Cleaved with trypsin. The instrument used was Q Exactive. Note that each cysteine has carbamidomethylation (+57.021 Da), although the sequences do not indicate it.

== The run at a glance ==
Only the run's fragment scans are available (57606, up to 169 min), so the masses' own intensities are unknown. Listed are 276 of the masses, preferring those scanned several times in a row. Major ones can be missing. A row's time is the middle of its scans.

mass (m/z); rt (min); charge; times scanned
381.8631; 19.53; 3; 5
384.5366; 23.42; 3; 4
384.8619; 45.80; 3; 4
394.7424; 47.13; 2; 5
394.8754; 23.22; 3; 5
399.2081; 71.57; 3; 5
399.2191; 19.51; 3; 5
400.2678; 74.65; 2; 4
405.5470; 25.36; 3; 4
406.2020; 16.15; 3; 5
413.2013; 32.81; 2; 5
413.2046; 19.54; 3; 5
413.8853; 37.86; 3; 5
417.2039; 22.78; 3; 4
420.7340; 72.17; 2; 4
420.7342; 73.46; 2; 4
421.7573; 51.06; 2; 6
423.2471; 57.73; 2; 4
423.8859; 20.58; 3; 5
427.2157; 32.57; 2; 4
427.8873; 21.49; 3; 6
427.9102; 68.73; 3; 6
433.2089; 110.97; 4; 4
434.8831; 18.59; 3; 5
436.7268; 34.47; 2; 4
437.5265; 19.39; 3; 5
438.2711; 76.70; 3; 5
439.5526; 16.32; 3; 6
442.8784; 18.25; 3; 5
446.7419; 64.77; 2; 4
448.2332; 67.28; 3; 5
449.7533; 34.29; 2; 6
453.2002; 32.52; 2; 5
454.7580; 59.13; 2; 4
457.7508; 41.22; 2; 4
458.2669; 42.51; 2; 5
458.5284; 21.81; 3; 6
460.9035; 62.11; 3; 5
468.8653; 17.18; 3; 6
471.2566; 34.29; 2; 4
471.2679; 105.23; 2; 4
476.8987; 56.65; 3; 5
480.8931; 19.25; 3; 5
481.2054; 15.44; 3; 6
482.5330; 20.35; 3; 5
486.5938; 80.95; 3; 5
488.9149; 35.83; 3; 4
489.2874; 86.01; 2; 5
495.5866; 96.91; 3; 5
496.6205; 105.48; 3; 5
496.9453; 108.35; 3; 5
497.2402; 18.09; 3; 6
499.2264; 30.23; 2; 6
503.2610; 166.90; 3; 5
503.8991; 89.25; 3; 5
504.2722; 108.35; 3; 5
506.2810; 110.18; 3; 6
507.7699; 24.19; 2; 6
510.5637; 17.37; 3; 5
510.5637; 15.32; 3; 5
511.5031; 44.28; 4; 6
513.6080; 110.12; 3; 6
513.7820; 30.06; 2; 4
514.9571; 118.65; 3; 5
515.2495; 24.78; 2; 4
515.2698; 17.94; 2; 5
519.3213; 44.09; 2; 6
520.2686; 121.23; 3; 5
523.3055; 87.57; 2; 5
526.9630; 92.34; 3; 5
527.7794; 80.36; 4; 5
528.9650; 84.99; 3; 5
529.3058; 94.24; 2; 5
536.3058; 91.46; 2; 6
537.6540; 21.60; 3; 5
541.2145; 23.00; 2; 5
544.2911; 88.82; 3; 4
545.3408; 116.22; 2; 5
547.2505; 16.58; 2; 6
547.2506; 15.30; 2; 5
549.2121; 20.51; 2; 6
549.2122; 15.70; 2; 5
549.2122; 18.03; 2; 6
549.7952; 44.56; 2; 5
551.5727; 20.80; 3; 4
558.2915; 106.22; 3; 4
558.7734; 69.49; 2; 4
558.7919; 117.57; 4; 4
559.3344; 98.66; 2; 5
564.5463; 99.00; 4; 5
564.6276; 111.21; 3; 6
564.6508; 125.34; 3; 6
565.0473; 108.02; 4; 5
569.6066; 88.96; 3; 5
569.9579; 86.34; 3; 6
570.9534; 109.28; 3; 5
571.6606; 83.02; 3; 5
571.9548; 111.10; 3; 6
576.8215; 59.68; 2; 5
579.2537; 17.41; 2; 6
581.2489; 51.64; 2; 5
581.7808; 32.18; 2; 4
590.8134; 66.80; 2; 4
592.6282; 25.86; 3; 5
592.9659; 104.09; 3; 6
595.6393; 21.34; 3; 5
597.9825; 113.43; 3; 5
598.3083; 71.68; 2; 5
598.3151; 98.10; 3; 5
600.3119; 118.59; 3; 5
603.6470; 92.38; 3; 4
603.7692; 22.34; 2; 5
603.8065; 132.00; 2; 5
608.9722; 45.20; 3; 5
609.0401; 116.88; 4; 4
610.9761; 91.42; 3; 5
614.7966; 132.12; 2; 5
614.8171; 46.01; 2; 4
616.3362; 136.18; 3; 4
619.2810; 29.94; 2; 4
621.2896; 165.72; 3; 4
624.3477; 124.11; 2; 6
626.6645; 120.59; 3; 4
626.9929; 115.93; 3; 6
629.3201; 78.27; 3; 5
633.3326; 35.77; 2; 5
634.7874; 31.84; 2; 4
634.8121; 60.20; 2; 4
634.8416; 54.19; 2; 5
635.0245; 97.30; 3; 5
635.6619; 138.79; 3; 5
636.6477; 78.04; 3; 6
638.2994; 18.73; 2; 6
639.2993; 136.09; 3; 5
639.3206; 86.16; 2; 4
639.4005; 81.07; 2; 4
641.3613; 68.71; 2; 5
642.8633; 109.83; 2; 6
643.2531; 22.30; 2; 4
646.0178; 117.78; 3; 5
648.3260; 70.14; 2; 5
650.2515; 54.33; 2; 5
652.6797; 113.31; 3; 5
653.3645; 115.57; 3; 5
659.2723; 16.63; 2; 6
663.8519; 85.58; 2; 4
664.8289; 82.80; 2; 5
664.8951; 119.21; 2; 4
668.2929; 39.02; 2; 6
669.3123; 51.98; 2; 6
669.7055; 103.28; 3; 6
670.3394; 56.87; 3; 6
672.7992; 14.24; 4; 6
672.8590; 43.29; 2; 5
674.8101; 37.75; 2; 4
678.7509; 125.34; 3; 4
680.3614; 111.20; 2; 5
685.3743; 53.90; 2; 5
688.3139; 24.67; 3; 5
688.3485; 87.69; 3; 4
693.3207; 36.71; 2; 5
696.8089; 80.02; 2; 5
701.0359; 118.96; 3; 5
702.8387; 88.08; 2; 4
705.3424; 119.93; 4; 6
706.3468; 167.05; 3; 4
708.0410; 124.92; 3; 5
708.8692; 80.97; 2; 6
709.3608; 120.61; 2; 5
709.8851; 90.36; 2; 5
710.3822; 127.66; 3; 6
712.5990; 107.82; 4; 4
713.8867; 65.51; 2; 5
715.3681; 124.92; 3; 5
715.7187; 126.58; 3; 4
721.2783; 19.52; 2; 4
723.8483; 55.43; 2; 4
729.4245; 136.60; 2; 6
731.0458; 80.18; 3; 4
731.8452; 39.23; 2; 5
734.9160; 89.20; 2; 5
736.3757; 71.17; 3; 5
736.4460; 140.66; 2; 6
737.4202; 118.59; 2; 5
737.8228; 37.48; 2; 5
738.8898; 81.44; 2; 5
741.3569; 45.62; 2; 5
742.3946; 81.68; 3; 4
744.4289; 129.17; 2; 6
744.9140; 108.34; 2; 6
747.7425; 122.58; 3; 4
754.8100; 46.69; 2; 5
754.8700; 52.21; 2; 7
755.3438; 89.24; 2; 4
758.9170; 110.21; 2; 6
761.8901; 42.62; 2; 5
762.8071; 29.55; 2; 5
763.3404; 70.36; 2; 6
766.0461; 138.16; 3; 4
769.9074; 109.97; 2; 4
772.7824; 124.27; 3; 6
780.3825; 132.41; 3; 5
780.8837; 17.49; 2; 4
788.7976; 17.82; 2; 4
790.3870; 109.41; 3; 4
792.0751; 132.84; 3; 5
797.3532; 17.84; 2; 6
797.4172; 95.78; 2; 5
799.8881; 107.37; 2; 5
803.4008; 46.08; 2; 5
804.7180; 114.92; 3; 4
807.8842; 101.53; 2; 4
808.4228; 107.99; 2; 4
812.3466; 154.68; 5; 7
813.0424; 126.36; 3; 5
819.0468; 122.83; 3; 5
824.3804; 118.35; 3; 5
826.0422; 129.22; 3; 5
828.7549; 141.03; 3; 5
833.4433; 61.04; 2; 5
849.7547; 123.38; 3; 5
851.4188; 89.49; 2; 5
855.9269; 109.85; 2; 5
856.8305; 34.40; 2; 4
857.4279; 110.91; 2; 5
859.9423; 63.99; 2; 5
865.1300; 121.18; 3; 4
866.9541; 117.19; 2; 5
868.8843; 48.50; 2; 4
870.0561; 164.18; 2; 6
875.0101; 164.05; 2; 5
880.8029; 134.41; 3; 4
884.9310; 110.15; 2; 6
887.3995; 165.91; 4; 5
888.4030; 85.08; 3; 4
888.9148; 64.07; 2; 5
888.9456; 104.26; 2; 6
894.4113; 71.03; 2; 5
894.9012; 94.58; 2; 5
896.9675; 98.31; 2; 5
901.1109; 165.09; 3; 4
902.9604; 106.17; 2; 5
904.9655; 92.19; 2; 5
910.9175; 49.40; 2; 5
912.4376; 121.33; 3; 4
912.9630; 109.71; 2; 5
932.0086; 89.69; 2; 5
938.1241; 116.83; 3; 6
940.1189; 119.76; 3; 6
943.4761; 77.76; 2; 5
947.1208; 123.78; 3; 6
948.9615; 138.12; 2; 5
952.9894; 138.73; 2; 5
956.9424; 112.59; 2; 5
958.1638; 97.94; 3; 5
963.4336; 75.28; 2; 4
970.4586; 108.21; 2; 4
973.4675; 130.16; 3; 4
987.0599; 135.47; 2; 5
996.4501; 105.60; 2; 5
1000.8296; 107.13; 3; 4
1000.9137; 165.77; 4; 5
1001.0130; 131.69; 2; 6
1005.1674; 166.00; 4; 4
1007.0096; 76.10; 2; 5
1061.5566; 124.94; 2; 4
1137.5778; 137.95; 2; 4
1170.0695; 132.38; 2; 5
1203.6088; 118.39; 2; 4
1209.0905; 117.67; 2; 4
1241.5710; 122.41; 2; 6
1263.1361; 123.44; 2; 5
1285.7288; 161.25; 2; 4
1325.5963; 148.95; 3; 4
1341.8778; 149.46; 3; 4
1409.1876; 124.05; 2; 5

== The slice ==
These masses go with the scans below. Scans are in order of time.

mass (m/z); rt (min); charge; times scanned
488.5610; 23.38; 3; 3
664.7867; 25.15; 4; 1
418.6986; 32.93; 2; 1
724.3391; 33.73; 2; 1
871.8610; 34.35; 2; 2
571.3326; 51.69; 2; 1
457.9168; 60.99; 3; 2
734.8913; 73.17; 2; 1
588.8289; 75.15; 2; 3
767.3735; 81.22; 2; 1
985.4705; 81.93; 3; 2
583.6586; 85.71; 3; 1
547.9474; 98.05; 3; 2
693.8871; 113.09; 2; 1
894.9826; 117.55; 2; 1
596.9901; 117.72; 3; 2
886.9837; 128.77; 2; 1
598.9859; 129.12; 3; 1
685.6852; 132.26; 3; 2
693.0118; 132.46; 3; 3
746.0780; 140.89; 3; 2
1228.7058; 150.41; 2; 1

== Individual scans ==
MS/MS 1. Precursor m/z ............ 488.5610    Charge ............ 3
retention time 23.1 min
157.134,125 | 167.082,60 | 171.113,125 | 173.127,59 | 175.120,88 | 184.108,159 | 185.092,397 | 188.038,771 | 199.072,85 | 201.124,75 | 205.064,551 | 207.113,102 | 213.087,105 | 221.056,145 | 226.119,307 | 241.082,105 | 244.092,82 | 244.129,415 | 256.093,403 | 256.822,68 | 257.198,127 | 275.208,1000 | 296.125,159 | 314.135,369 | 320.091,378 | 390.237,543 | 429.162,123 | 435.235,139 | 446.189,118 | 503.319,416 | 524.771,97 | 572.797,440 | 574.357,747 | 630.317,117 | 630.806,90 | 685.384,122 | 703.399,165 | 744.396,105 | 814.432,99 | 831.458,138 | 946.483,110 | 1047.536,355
Annotated peaks: none made
Proposed sequence: unknown

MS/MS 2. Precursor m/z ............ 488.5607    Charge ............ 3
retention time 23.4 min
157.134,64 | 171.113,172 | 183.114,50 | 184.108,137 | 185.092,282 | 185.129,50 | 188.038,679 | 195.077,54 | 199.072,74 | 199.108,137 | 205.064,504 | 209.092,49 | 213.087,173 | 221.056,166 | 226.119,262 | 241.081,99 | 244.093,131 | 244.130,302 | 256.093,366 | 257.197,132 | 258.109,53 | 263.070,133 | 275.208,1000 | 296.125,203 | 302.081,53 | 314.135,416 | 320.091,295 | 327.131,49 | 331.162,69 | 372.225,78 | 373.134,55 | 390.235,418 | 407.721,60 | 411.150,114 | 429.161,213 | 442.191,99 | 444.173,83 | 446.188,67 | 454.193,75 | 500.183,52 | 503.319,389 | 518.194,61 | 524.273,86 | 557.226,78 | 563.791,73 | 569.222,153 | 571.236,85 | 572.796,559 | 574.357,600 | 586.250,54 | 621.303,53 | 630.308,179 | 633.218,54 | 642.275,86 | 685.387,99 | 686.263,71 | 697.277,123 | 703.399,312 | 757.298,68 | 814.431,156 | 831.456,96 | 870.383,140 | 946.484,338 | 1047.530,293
Annotated peaks: none made
Proposed sequence: no confident match

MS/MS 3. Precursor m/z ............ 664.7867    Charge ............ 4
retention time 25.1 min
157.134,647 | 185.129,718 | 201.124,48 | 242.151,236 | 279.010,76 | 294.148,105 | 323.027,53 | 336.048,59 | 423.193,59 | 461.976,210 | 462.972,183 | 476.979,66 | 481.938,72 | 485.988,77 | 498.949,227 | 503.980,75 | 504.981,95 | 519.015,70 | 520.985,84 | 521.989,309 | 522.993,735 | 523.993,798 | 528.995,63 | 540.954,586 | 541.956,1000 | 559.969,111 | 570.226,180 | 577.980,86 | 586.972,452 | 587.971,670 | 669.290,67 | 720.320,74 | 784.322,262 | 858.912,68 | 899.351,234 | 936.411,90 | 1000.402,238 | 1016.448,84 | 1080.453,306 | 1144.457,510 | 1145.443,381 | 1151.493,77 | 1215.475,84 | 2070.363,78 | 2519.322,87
Annotated peaks: none made
Proposed sequence: no peptide assigned

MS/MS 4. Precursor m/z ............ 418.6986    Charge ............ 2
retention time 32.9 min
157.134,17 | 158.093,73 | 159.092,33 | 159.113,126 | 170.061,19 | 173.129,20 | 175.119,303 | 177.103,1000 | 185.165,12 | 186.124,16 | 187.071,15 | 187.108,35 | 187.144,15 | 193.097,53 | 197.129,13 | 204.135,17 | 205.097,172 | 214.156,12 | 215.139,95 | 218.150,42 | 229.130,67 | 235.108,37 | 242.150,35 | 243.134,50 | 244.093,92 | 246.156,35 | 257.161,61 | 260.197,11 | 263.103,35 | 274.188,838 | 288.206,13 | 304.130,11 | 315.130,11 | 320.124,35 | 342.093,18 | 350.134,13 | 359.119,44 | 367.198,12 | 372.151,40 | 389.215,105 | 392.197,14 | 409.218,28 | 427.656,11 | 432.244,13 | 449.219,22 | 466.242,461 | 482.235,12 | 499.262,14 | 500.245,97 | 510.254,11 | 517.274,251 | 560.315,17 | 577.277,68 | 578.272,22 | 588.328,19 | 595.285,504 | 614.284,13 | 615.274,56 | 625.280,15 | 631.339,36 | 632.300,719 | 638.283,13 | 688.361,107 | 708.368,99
Annotated peaks: none made
Proposed sequence: none found

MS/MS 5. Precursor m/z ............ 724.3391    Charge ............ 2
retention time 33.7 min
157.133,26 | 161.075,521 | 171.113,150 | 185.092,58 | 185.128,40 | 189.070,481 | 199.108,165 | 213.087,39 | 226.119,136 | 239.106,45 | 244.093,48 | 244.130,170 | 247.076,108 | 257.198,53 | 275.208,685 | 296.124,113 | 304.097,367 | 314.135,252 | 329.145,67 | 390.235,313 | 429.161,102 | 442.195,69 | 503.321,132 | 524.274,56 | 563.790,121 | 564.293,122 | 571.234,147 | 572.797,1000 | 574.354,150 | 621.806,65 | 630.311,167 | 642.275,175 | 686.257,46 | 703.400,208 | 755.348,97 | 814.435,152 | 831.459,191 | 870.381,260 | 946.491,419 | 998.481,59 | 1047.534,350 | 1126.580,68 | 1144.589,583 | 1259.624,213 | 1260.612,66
Annotated peaks: none made
Proposed sequence: no peptide assigned

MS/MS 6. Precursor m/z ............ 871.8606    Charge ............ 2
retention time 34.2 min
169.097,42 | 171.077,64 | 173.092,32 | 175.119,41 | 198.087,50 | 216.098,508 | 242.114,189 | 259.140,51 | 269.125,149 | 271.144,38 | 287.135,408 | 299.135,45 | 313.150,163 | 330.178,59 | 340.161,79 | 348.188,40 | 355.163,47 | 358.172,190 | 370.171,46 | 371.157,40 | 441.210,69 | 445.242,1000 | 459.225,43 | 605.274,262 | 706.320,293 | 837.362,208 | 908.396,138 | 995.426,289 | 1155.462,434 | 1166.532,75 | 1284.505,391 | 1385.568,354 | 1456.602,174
Annotated peaks: 175.119 y1, 1385.568 y10, 1456.602 y11, 216.098 b3, 287.135 b4, 358.172 b5, 198.087 b3-H2O, 269.125 b4-H2O, 340.161 b5-H2O, 259.140 a4, 330.178 a5
Proposed sequence: GSAAADMRCM(ox)APM(ox)WR (35%); or GSAAADM(ox)RCM(ox)APMWR (15%); or GSAAADM(ox)RCMAPM(ox)WR (15%)
The site of the modification is ambiguous.

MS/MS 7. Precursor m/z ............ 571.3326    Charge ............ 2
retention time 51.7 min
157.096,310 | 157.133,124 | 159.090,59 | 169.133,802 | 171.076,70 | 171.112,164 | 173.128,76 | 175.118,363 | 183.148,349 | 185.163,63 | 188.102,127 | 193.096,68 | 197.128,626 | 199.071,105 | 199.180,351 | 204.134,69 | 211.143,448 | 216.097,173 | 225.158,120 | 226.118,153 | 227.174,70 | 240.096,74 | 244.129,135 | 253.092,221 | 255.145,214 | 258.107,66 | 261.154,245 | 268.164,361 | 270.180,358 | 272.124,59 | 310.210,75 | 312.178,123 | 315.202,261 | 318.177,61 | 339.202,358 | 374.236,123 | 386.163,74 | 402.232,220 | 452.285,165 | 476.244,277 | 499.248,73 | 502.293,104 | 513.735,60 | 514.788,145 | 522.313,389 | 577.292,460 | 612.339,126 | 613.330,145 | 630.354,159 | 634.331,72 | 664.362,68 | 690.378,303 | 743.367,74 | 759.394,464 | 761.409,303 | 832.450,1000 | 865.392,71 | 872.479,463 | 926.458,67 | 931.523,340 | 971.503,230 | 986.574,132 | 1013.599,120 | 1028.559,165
Annotated peaks: 204.134 y2, 318.177 y3, 476.244 y5, 577.292 y6, 690.378 y7, 761.409 y8, 832.450 y9, 931.523 y10, 1028.559 y11, 514.788 y11 2+, 211.143 b2, 310.210 b3, 452.285 b5, 183.148 a2, 268.164 PVA internal, 339.202 PVAA internal
Proposed sequence: IPVAAITGTNGK (99%)

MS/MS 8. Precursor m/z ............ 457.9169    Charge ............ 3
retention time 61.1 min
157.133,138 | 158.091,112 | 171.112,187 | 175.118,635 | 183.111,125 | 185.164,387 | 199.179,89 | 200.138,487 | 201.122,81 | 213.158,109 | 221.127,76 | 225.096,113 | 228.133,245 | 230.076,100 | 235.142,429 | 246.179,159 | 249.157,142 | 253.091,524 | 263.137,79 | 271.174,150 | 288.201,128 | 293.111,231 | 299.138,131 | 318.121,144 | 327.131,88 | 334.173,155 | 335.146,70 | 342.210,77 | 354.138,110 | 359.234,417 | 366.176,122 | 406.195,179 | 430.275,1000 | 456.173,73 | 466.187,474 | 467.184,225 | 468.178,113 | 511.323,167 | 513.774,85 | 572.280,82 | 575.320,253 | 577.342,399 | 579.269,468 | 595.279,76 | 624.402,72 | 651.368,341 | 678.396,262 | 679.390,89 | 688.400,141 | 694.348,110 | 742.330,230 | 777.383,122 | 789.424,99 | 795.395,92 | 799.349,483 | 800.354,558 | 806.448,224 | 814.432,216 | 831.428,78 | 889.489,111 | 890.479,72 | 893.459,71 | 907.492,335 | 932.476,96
Annotated peaks: none made
Proposed sequence: no peptide assigned

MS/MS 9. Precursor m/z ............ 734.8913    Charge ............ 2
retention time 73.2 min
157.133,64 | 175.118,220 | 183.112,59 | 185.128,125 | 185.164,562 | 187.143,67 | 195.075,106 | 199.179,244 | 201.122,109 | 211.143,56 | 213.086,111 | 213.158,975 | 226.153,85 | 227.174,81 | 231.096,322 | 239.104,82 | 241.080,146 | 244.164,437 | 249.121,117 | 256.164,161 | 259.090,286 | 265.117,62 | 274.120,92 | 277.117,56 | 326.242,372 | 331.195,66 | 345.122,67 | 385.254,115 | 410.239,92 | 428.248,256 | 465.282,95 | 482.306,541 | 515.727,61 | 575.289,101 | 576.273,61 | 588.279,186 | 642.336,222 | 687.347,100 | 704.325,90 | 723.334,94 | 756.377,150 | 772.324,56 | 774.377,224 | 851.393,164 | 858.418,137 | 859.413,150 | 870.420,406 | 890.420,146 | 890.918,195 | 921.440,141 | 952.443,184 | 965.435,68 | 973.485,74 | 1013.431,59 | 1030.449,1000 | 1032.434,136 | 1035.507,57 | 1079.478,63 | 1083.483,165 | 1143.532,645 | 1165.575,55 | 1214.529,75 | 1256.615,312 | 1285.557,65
Annotated peaks: 175.118 y1, 385.254 y3, 482.306 y4, 642.336 y5, 756.377 y6, 870.420 y7, 1030.449 y8, 515.727 y8 2+, 1143.532 y9, 1256.615 y10, 213.158 b2, 326.242 b3, 465.282 y4-NH3, 1013.431 y8-NH3, 185.164 a2, 199.179 II-CO internal, 211.143 PL internal, 227.174 II internal, 274.120 IC internal
Proposed sequence: LVIICNNCPPLR (99%)

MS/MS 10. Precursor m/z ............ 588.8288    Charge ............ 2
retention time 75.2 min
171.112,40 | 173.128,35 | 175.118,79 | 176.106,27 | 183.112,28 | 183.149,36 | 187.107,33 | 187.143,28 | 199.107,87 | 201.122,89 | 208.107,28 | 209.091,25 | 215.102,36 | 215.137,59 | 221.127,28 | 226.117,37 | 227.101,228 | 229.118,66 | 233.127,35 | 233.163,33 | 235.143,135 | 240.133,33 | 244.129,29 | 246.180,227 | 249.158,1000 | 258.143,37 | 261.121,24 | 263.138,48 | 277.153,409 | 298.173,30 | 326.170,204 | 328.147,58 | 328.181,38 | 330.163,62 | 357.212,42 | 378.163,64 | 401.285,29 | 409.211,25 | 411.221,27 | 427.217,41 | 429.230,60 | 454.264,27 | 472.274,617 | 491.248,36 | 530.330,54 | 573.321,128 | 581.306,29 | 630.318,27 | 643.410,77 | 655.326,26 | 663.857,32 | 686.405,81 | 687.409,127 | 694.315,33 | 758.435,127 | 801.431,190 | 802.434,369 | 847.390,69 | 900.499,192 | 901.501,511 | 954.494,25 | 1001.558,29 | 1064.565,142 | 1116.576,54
Annotated peaks: 246.180 y2, 472.274 y4, 573.321 y5, 686.405 y6, 801.431 y7, 900.499 y8, 277.153 b2, 491.248 b4, 802.434 b7, 357.212 y3-H2O, 454.264 y4-H2O, 249.158 a2, 171.112 TP-CO internal, 187.107 VD-CO internal, 187.143 IT-CO internal, 199.107 TP internal, 201.122 DI-CO internal, 209.091 PE-H2O internal, 215.102 VD internal, 215.137 IT internal, 227.101 PE internal, 229.118 DI internal, 235.143 YV-CO internal, 263.138 YV internal, 326.170 PEV internal, 328.147 TPE internal, 330.163 DIT internal, 378.163 YVD internal, 427.217 DITP internal, 429.230 VDIT internal
Proposed sequence: IYVDITPEVK (99%)

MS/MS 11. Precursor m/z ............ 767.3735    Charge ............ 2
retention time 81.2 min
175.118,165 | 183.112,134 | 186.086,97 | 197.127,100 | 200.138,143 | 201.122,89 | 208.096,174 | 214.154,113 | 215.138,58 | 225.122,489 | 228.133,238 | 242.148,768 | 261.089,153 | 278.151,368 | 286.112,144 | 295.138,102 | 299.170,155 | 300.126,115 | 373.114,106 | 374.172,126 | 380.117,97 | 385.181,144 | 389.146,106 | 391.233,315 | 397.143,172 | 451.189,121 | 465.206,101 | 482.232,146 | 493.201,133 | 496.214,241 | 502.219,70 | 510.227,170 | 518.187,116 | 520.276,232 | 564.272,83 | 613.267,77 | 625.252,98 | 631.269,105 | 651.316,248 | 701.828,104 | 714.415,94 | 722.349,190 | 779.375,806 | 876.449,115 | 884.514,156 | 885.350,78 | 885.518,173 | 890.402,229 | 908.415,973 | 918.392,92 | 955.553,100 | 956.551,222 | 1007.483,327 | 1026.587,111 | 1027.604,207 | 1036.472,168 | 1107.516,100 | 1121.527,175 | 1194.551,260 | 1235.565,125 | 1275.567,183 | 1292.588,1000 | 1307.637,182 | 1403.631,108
Annotated peaks: 278.151 y2, 391.233 y3, 520.276 y4, 651.316 y5, 722.349 y6, 779.375 y7, 908.415 y8, 1007.483 y9, 1121.527 y10, 1235.565 y11, 1292.588 y12, 242.148 b2, 299.170 b3, 890.402 y8-H2O, 1275.567 y12-NH3, 1403.631 y13-NH3, 701.828 y13-H2O 2+, 225.122 b2-NH3, 510.227 b5-NH3, 214.154 a2, 186.086 QG internal, 261.089 ME internal, 286.112 GNN internal, 300.126 QGN internal, 374.172 MEL internal, 385.181 GNNV internal, 389.146 EGAM internal
Proposed sequence: LQGNNVEGAMELMK (99%)

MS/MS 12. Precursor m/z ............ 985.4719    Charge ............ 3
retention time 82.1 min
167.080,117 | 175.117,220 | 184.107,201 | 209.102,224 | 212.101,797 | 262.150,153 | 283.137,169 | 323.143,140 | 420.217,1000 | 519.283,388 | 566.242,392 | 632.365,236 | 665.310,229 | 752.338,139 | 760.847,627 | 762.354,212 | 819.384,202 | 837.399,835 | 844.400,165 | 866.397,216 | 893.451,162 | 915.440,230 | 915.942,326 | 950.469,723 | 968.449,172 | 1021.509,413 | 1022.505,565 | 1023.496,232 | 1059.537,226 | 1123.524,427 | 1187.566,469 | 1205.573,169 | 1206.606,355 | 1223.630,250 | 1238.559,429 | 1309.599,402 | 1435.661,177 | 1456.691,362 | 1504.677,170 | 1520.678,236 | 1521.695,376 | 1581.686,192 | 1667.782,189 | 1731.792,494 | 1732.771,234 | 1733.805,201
Annotated peaks: none made
Proposed sequence: no confident match

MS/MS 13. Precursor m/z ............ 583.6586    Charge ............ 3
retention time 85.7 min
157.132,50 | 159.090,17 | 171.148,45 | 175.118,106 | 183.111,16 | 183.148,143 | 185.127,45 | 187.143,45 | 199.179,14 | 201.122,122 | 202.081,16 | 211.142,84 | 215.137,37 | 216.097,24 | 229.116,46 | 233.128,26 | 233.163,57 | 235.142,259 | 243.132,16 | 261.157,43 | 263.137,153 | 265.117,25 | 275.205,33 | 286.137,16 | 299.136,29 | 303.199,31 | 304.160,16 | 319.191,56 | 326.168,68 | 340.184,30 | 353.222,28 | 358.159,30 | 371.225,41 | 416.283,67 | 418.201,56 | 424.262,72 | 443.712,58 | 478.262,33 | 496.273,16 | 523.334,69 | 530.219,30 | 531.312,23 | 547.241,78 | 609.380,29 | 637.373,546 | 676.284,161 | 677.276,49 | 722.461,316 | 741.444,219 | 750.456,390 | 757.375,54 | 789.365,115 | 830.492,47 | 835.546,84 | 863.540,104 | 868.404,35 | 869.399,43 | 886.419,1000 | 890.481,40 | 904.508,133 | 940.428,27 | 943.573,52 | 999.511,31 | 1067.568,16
Annotated peaks: 175.118 y1, 304.160 y2, 418.201 y3, 547.241 y4, 676.284 y5, 789.365 y6, 886.419 y7, 443.712 y7 2+, 999.511 y8, 424.262 b4, 523.334 b5, 637.373 b6, 319.191 b6 2+, 750.456 b7, 863.540 b8, 530.219 y4-NH3, 265.117 y4-H2O 2+, 868.404 y7-H2O, 869.399 y7-NH3, 943.573 b9-NH3, 609.380 a6, 722.461 a7, 835.546 a8, 183.148 PI-CO internal, 211.142 PI internal, 215.137 LE-CO internal, 243.132 LE internal, 340.184 PLE internal
Proposed sequence: GRPIVNILPLEENER (99%)

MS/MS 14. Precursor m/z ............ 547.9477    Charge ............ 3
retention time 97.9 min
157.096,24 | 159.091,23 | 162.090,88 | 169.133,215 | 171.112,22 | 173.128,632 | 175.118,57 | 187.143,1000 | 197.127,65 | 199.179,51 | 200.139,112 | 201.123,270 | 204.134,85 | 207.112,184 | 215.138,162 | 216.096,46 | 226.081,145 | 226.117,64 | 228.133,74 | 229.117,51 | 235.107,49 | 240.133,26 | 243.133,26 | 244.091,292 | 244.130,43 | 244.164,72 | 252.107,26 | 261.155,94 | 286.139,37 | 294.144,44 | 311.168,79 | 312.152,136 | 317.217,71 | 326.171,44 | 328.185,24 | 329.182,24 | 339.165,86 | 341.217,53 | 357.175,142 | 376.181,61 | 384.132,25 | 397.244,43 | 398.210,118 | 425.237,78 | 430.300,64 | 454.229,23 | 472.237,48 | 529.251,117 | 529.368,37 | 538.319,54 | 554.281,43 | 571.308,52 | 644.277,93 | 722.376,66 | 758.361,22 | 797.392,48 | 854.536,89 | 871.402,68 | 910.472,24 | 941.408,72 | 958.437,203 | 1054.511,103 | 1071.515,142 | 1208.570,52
Annotated peaks: 175.118 y1, 326.171 y5 2+, 472.237 y7 2+, 1071.515 y8, 244.091 b2, 357.175 b3, 571.308 b5, 244.130 y4-NH3 2+, 797.392 y6-NH3, 226.081 b2-H2O, 339.165 b3-H2O, 554.281 b5-NH3, 216.096 a2, 329.182 a3
Proposed sequence: ENLTLQEYFEVTR (90%)
Likely co-fragmented peptide: TVVDKELPDLVILGK/3 at m/z 546.99, with 201.123 b2, 204.134 y2, 317.217 y3, 430.300 y4, 529.368 y5, 854.536 y8

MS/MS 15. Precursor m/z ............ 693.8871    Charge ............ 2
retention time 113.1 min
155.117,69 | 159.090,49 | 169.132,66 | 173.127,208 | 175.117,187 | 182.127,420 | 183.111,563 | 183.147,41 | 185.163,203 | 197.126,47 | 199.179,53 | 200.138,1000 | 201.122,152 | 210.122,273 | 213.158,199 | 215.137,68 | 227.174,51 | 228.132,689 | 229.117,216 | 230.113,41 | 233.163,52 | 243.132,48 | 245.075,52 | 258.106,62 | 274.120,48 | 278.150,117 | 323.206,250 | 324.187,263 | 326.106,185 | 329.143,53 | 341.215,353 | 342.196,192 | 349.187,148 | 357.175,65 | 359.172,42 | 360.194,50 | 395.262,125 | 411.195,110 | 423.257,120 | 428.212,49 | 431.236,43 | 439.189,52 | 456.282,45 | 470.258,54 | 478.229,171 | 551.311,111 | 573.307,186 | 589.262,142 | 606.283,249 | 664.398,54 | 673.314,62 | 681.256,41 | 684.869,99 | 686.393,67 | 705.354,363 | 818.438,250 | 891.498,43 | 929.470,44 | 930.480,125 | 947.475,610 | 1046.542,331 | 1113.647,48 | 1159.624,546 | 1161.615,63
Annotated peaks: 278.150 y2, 349.187 y3, 478.229 y4, 606.283 y5, 705.354 y6, 818.438 y7, 947.475 y8, 1046.542 y9, 1159.624 y10, 228.132 b2, 341.215 b3, 589.262 y5-NH3, 929.470 y8-H2O, 210.122 b2-H2O, 323.206 b3-H2O, 324.187 b3-NH3, 423.257 b4-NH3, 551.311 b5-H2O, 664.398 b6-H2O, 200.138 a2, 684.869 p-H2O 2+, 185.163 VL-CO internal, 201.122 VE-CO internal, 213.158 VL internal, 215.137 EI-CO internal, 229.117 VE internal, 230.113 QE-CO internal, 243.132 EI internal, 258.106 QE internal, 329.143 QEA internal, 357.175 VQE internal, 428.212 VQEA internal, 470.258 EIVQ internal
Proposed sequence: QVLVEIVQEAMK (99%)

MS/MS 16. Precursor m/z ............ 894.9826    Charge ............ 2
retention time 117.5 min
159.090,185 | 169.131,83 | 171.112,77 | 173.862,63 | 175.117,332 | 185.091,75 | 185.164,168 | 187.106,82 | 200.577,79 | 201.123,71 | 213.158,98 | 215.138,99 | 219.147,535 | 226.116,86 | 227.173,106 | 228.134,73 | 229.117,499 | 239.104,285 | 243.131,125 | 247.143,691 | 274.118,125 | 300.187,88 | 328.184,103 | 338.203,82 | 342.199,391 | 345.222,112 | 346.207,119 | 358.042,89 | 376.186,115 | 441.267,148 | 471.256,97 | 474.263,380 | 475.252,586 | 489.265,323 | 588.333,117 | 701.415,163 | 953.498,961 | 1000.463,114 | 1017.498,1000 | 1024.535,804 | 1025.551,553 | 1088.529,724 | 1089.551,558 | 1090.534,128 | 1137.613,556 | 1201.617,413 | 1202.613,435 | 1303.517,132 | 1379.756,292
Annotated peaks: 175.117 y1, 345.222 y3, 474.263 y4, 1017.498 y9, 1088.529 y10, 1201.617 y11, 247.143 b2, 346.207 b3, 475.252 b4, 588.333 b5, 701.415 b6, 953.498 y9-CH4SO, 1000.463 y9-NH3, 1024.535 y10-CH4SO, 1137.613 y11-CH4SO, 219.147 a2, 328.184 VVE internal, 342.199 VEL internal, 441.267 VVEL internal, 1202.613 y11 isotope
Proposed sequence: FVVELIAPIAM(ox)DEGLR (99%)

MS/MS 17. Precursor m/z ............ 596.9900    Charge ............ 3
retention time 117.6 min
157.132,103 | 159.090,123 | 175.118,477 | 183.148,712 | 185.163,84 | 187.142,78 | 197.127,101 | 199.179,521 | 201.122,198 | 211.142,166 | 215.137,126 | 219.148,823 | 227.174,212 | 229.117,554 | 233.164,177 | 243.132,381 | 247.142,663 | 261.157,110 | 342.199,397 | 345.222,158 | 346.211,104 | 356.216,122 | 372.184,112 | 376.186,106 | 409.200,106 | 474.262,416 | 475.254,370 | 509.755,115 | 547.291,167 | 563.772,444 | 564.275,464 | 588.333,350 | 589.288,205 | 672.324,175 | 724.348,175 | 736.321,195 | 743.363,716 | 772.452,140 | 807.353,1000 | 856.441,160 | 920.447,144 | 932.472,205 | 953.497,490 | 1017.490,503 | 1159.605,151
The same neutral mass as scan 16, in a different charge state and at about the same time. Recurring here: scan 16's b2, b3, b4, b5, y1, y3, y4 and y9.
Annotated peaks: 175.118 y1, 345.222 y3, 474.262 y4, 589.288 y5, 736.321 y6, 807.353 y7, 920.447 y8, 1017.490 y9, 247.142 b2, 346.211 b3, 475.254 b4, 588.333 b5, 772.452 b7, 672.324 y6-CH4SO, 743.363 y7-CH4SO, 856.441 y8-CH4SO, 953.497 y9-CH4SO, 219.148 a2, 183.148 PI-CO internal, 199.179 LI-CO internal, 201.122 VE-CO internal, 211.142 PI internal, 215.137 EL-CO internal, 227.174 LI internal, 229.117 VE internal, 243.132 EL internal, 342.199 VEL internal, 356.216 ELI internal
Proposed sequence: FVVELIAPIAM(ox)DEGLR (99%)

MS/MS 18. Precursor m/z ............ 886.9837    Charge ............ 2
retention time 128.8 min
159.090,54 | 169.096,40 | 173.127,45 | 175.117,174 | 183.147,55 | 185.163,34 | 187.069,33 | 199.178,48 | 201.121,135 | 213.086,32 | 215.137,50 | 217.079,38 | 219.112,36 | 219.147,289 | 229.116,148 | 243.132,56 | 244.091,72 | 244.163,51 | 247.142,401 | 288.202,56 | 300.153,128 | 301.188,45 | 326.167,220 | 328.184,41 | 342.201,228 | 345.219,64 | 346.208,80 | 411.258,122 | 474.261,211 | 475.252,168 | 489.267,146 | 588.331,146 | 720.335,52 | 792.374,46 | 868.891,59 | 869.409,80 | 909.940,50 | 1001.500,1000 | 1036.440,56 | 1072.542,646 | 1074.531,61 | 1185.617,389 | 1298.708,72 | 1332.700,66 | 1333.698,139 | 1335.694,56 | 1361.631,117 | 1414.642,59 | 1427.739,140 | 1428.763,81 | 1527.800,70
Relative to scan 17, the neutral mass is about 16.00 Da lighter. The peaks in common include scan 17's b2, b3, b4, b5, y1, y3 and y4. Moved by the same mass: that scan's y6 to 720.335, y9 to 1001.500.
Annotated peaks: 175.117 y1, 288.202 y2, 345.219 y3, 474.261 y4, 720.335 y6, 1001.500 y9, 1072.542 y10, 1185.617 y11, 1298.708 y12, 1427.739 y13, 247.142 b2, 346.208 b3, 475.252 b4, 588.331 b5, 219.147 a2, 169.096 AP internal, 187.069 EG internal, 201.121 VE-CO internal, 215.137 EL-CO internal, 229.116 VE internal, 243.132 EL internal, 300.153 EGL internal, 328.184 VVE internal, 342.201 VEL internal
Proposed sequence: FVVELIAPIAMDEGLR (99%)

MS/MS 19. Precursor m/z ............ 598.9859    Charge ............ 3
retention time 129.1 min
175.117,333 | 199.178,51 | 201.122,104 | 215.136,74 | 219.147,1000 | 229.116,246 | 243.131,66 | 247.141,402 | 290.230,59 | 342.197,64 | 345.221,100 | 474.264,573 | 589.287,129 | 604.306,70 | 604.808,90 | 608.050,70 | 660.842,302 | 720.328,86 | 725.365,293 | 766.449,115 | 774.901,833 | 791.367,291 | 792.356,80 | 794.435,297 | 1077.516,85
Annotated peaks: none made
Proposed sequence: unknown

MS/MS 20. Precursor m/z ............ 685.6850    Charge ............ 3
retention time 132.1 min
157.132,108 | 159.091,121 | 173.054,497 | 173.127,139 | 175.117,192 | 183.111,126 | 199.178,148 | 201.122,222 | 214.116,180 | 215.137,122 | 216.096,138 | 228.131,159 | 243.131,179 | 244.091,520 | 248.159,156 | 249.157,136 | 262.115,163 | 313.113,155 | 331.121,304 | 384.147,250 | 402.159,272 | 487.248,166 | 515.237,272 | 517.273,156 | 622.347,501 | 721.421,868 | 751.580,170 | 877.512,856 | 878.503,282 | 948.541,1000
Annotated peaks: 248.159 y2, 622.347 y5, 721.421 y6, 877.512 y8, 948.541 y9, 173.054 b2, 244.091 b3, 331.121 b4, 402.159 b5, 515.237 b6, 313.113 b4-H2O, 384.147 b5-H2O, 216.096 a3, 487.248 a6, 214.116 VN internal, 215.137 IT internal, 228.131 VAG internal, 262.115 NF internal
Proposed sequence: DGASALYGSDAVAGVVNFITK (99%)

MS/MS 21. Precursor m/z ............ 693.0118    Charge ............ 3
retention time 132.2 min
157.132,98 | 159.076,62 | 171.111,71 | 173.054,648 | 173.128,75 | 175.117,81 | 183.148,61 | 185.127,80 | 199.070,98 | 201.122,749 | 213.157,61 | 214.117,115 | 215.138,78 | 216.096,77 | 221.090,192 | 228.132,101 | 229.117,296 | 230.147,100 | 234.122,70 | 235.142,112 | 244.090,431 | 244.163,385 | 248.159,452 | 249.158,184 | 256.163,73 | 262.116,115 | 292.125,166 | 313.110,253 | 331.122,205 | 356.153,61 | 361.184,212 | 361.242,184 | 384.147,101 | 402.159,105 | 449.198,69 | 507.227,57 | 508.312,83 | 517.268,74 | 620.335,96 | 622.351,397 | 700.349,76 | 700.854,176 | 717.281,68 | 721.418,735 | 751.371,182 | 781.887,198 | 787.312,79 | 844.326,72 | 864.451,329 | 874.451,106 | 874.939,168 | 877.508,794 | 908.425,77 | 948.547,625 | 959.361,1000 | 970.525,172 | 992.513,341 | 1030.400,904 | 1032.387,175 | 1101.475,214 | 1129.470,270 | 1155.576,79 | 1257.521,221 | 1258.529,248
Relative to scan 20, this peptide measures about 21.98 Da heavier. The peaks in common include that scan's b3, b4, b5, y2, y5, y6, y8 and y9.
Annotated peaks: 248.159 y2, 361.242 y3, 508.312 y4, 622.351 y5, 721.418 y6, 877.508 y8, 948.547 y9, 781.887 y15 2+, 173.054 b2, 244.090 b3, 331.122 b4, 402.159 b5, 959.361 b10, 1030.400 b11, 1129.470 b12, 1257.521 b14, 230.147 y2-H2O, 313.110 b4-H2O, 384.147 b5-H2O, 216.096 a3, 1101.475 a12, 157.132 AL-CO internal, 159.076 AS internal, 171.111 AV internal, 185.127 AL internal, 214.117 VN internal, 215.138 IT internal, 221.090 YG internal, 228.132 VAG internal, 234.122 NF-CO internal, 256.163 GVV internal, 262.116 NF internal, 361.184 VNF internal, 1258.529 b14 isotope
Proposed sequence: DGASALYGSDAVAGVVNFITK, carrying a sodium ion in place of a proton (+21.982 Da) at an undetermined site (90%)

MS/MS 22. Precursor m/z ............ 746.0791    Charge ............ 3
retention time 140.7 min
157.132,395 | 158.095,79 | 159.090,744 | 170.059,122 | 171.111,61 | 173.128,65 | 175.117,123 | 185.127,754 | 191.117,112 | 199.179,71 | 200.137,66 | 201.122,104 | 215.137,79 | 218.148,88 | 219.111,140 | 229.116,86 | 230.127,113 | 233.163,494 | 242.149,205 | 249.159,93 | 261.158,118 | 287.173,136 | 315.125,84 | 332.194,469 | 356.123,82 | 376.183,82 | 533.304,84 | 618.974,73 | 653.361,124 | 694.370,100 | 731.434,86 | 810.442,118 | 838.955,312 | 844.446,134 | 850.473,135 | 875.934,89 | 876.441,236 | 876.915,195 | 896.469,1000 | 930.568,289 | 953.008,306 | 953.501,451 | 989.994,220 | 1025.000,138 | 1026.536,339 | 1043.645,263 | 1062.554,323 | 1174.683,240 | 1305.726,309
Annotated peaks: 175.117 y1, 1174.683 y11, 1305.726 y12, 653.361 y12 2+, 810.442 y15 2+, 838.955 y16 2+, 896.469 y17 2+, 953.008 y18 2+, 1026.536 y19 2+, 185.127 b2, 332.194 b3, 157.132 a2, 171.111 LG internal, 173.128 TV-CO internal, 191.117 AF-CO internal, 201.122 TV internal, 219.111 AF internal, 229.116 LD internal, 233.163 FL-CO internal, 261.158 FL internal, 376.183 FLD internal, 953.501 y18 2+ isotope
Proposed sequence: IAFLDGNTVMM(ox)LGKVIATVAR (85%)

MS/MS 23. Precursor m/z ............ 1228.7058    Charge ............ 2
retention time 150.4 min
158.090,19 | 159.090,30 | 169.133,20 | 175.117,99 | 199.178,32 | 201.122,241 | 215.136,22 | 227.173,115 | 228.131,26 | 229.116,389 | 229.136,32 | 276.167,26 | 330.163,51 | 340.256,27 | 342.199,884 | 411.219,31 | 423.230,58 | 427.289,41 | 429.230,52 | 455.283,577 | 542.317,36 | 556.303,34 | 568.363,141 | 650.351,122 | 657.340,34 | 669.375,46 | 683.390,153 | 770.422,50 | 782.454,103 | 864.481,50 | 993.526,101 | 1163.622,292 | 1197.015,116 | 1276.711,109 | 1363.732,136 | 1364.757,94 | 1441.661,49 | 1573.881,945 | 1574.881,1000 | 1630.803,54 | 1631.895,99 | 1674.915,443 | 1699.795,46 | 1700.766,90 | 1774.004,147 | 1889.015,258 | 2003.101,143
Annotated peaks: 175.117 y1, 276.167 y2, 423.230 y3, 650.351 y6, 864.481 y8, 993.526 y9, 1163.622 y11, 1276.711 y12, 1363.732 y13, 1573.881 y15, 1674.915 y16, 1774.004 y17, 1889.015 y18, 229.116 b2, 342.199 b3, 455.283 b4, 568.363 b5, 683.390 b6, 782.454 b7, 158.090 y1-NH3, 1574.881 b15-H2O, 201.122 a2, 427.289 a4, 199.178 IL-CO internal, 215.136 TL internal, 227.173 IL internal, 228.131 LGG internal, 340.256 ILL internal, 429.230 LDVT internal
Proposed sequence: DILLLDVTPLSLGIETLGGIFTR (99%)

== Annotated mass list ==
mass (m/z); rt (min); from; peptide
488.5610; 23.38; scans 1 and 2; unassigned
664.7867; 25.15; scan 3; unassigned
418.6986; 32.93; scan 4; unassigned
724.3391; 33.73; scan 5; unassigned
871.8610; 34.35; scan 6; GSAAADMRCM(ox)APM(ox)WR (only a guess)
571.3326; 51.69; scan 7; IPVAAITGTNGK
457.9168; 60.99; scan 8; unassigned
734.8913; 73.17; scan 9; LVIICNNCPPLR
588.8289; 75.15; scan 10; IYVDITPEVK
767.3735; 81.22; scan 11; LQGNNVEGAMELMK
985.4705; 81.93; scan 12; unassigned
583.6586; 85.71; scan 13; GRPIVNILPLEENER
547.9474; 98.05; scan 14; ENLTLQEYFEVTR
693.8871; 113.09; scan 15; QVLVEIVQEAMK
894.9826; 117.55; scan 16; FVVELIAPIAM(ox)DEGLR
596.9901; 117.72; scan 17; FVVELIAPIAM(ox)DEGLR
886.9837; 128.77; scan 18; FVVELIAPIAMDEGLR
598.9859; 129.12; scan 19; unassigned
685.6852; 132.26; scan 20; DGASALYGSDAVAGVVNFITK
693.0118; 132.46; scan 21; DGASALYGSDAVAGVVNFITK with a sodium ion in place of a proton (+21.982 Da); the site is not settled
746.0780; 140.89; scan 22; IAFLDGNTVMM(ox)LGKVIATVAR
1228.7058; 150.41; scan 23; DILLLDVTPLSLGIETLGGIFTR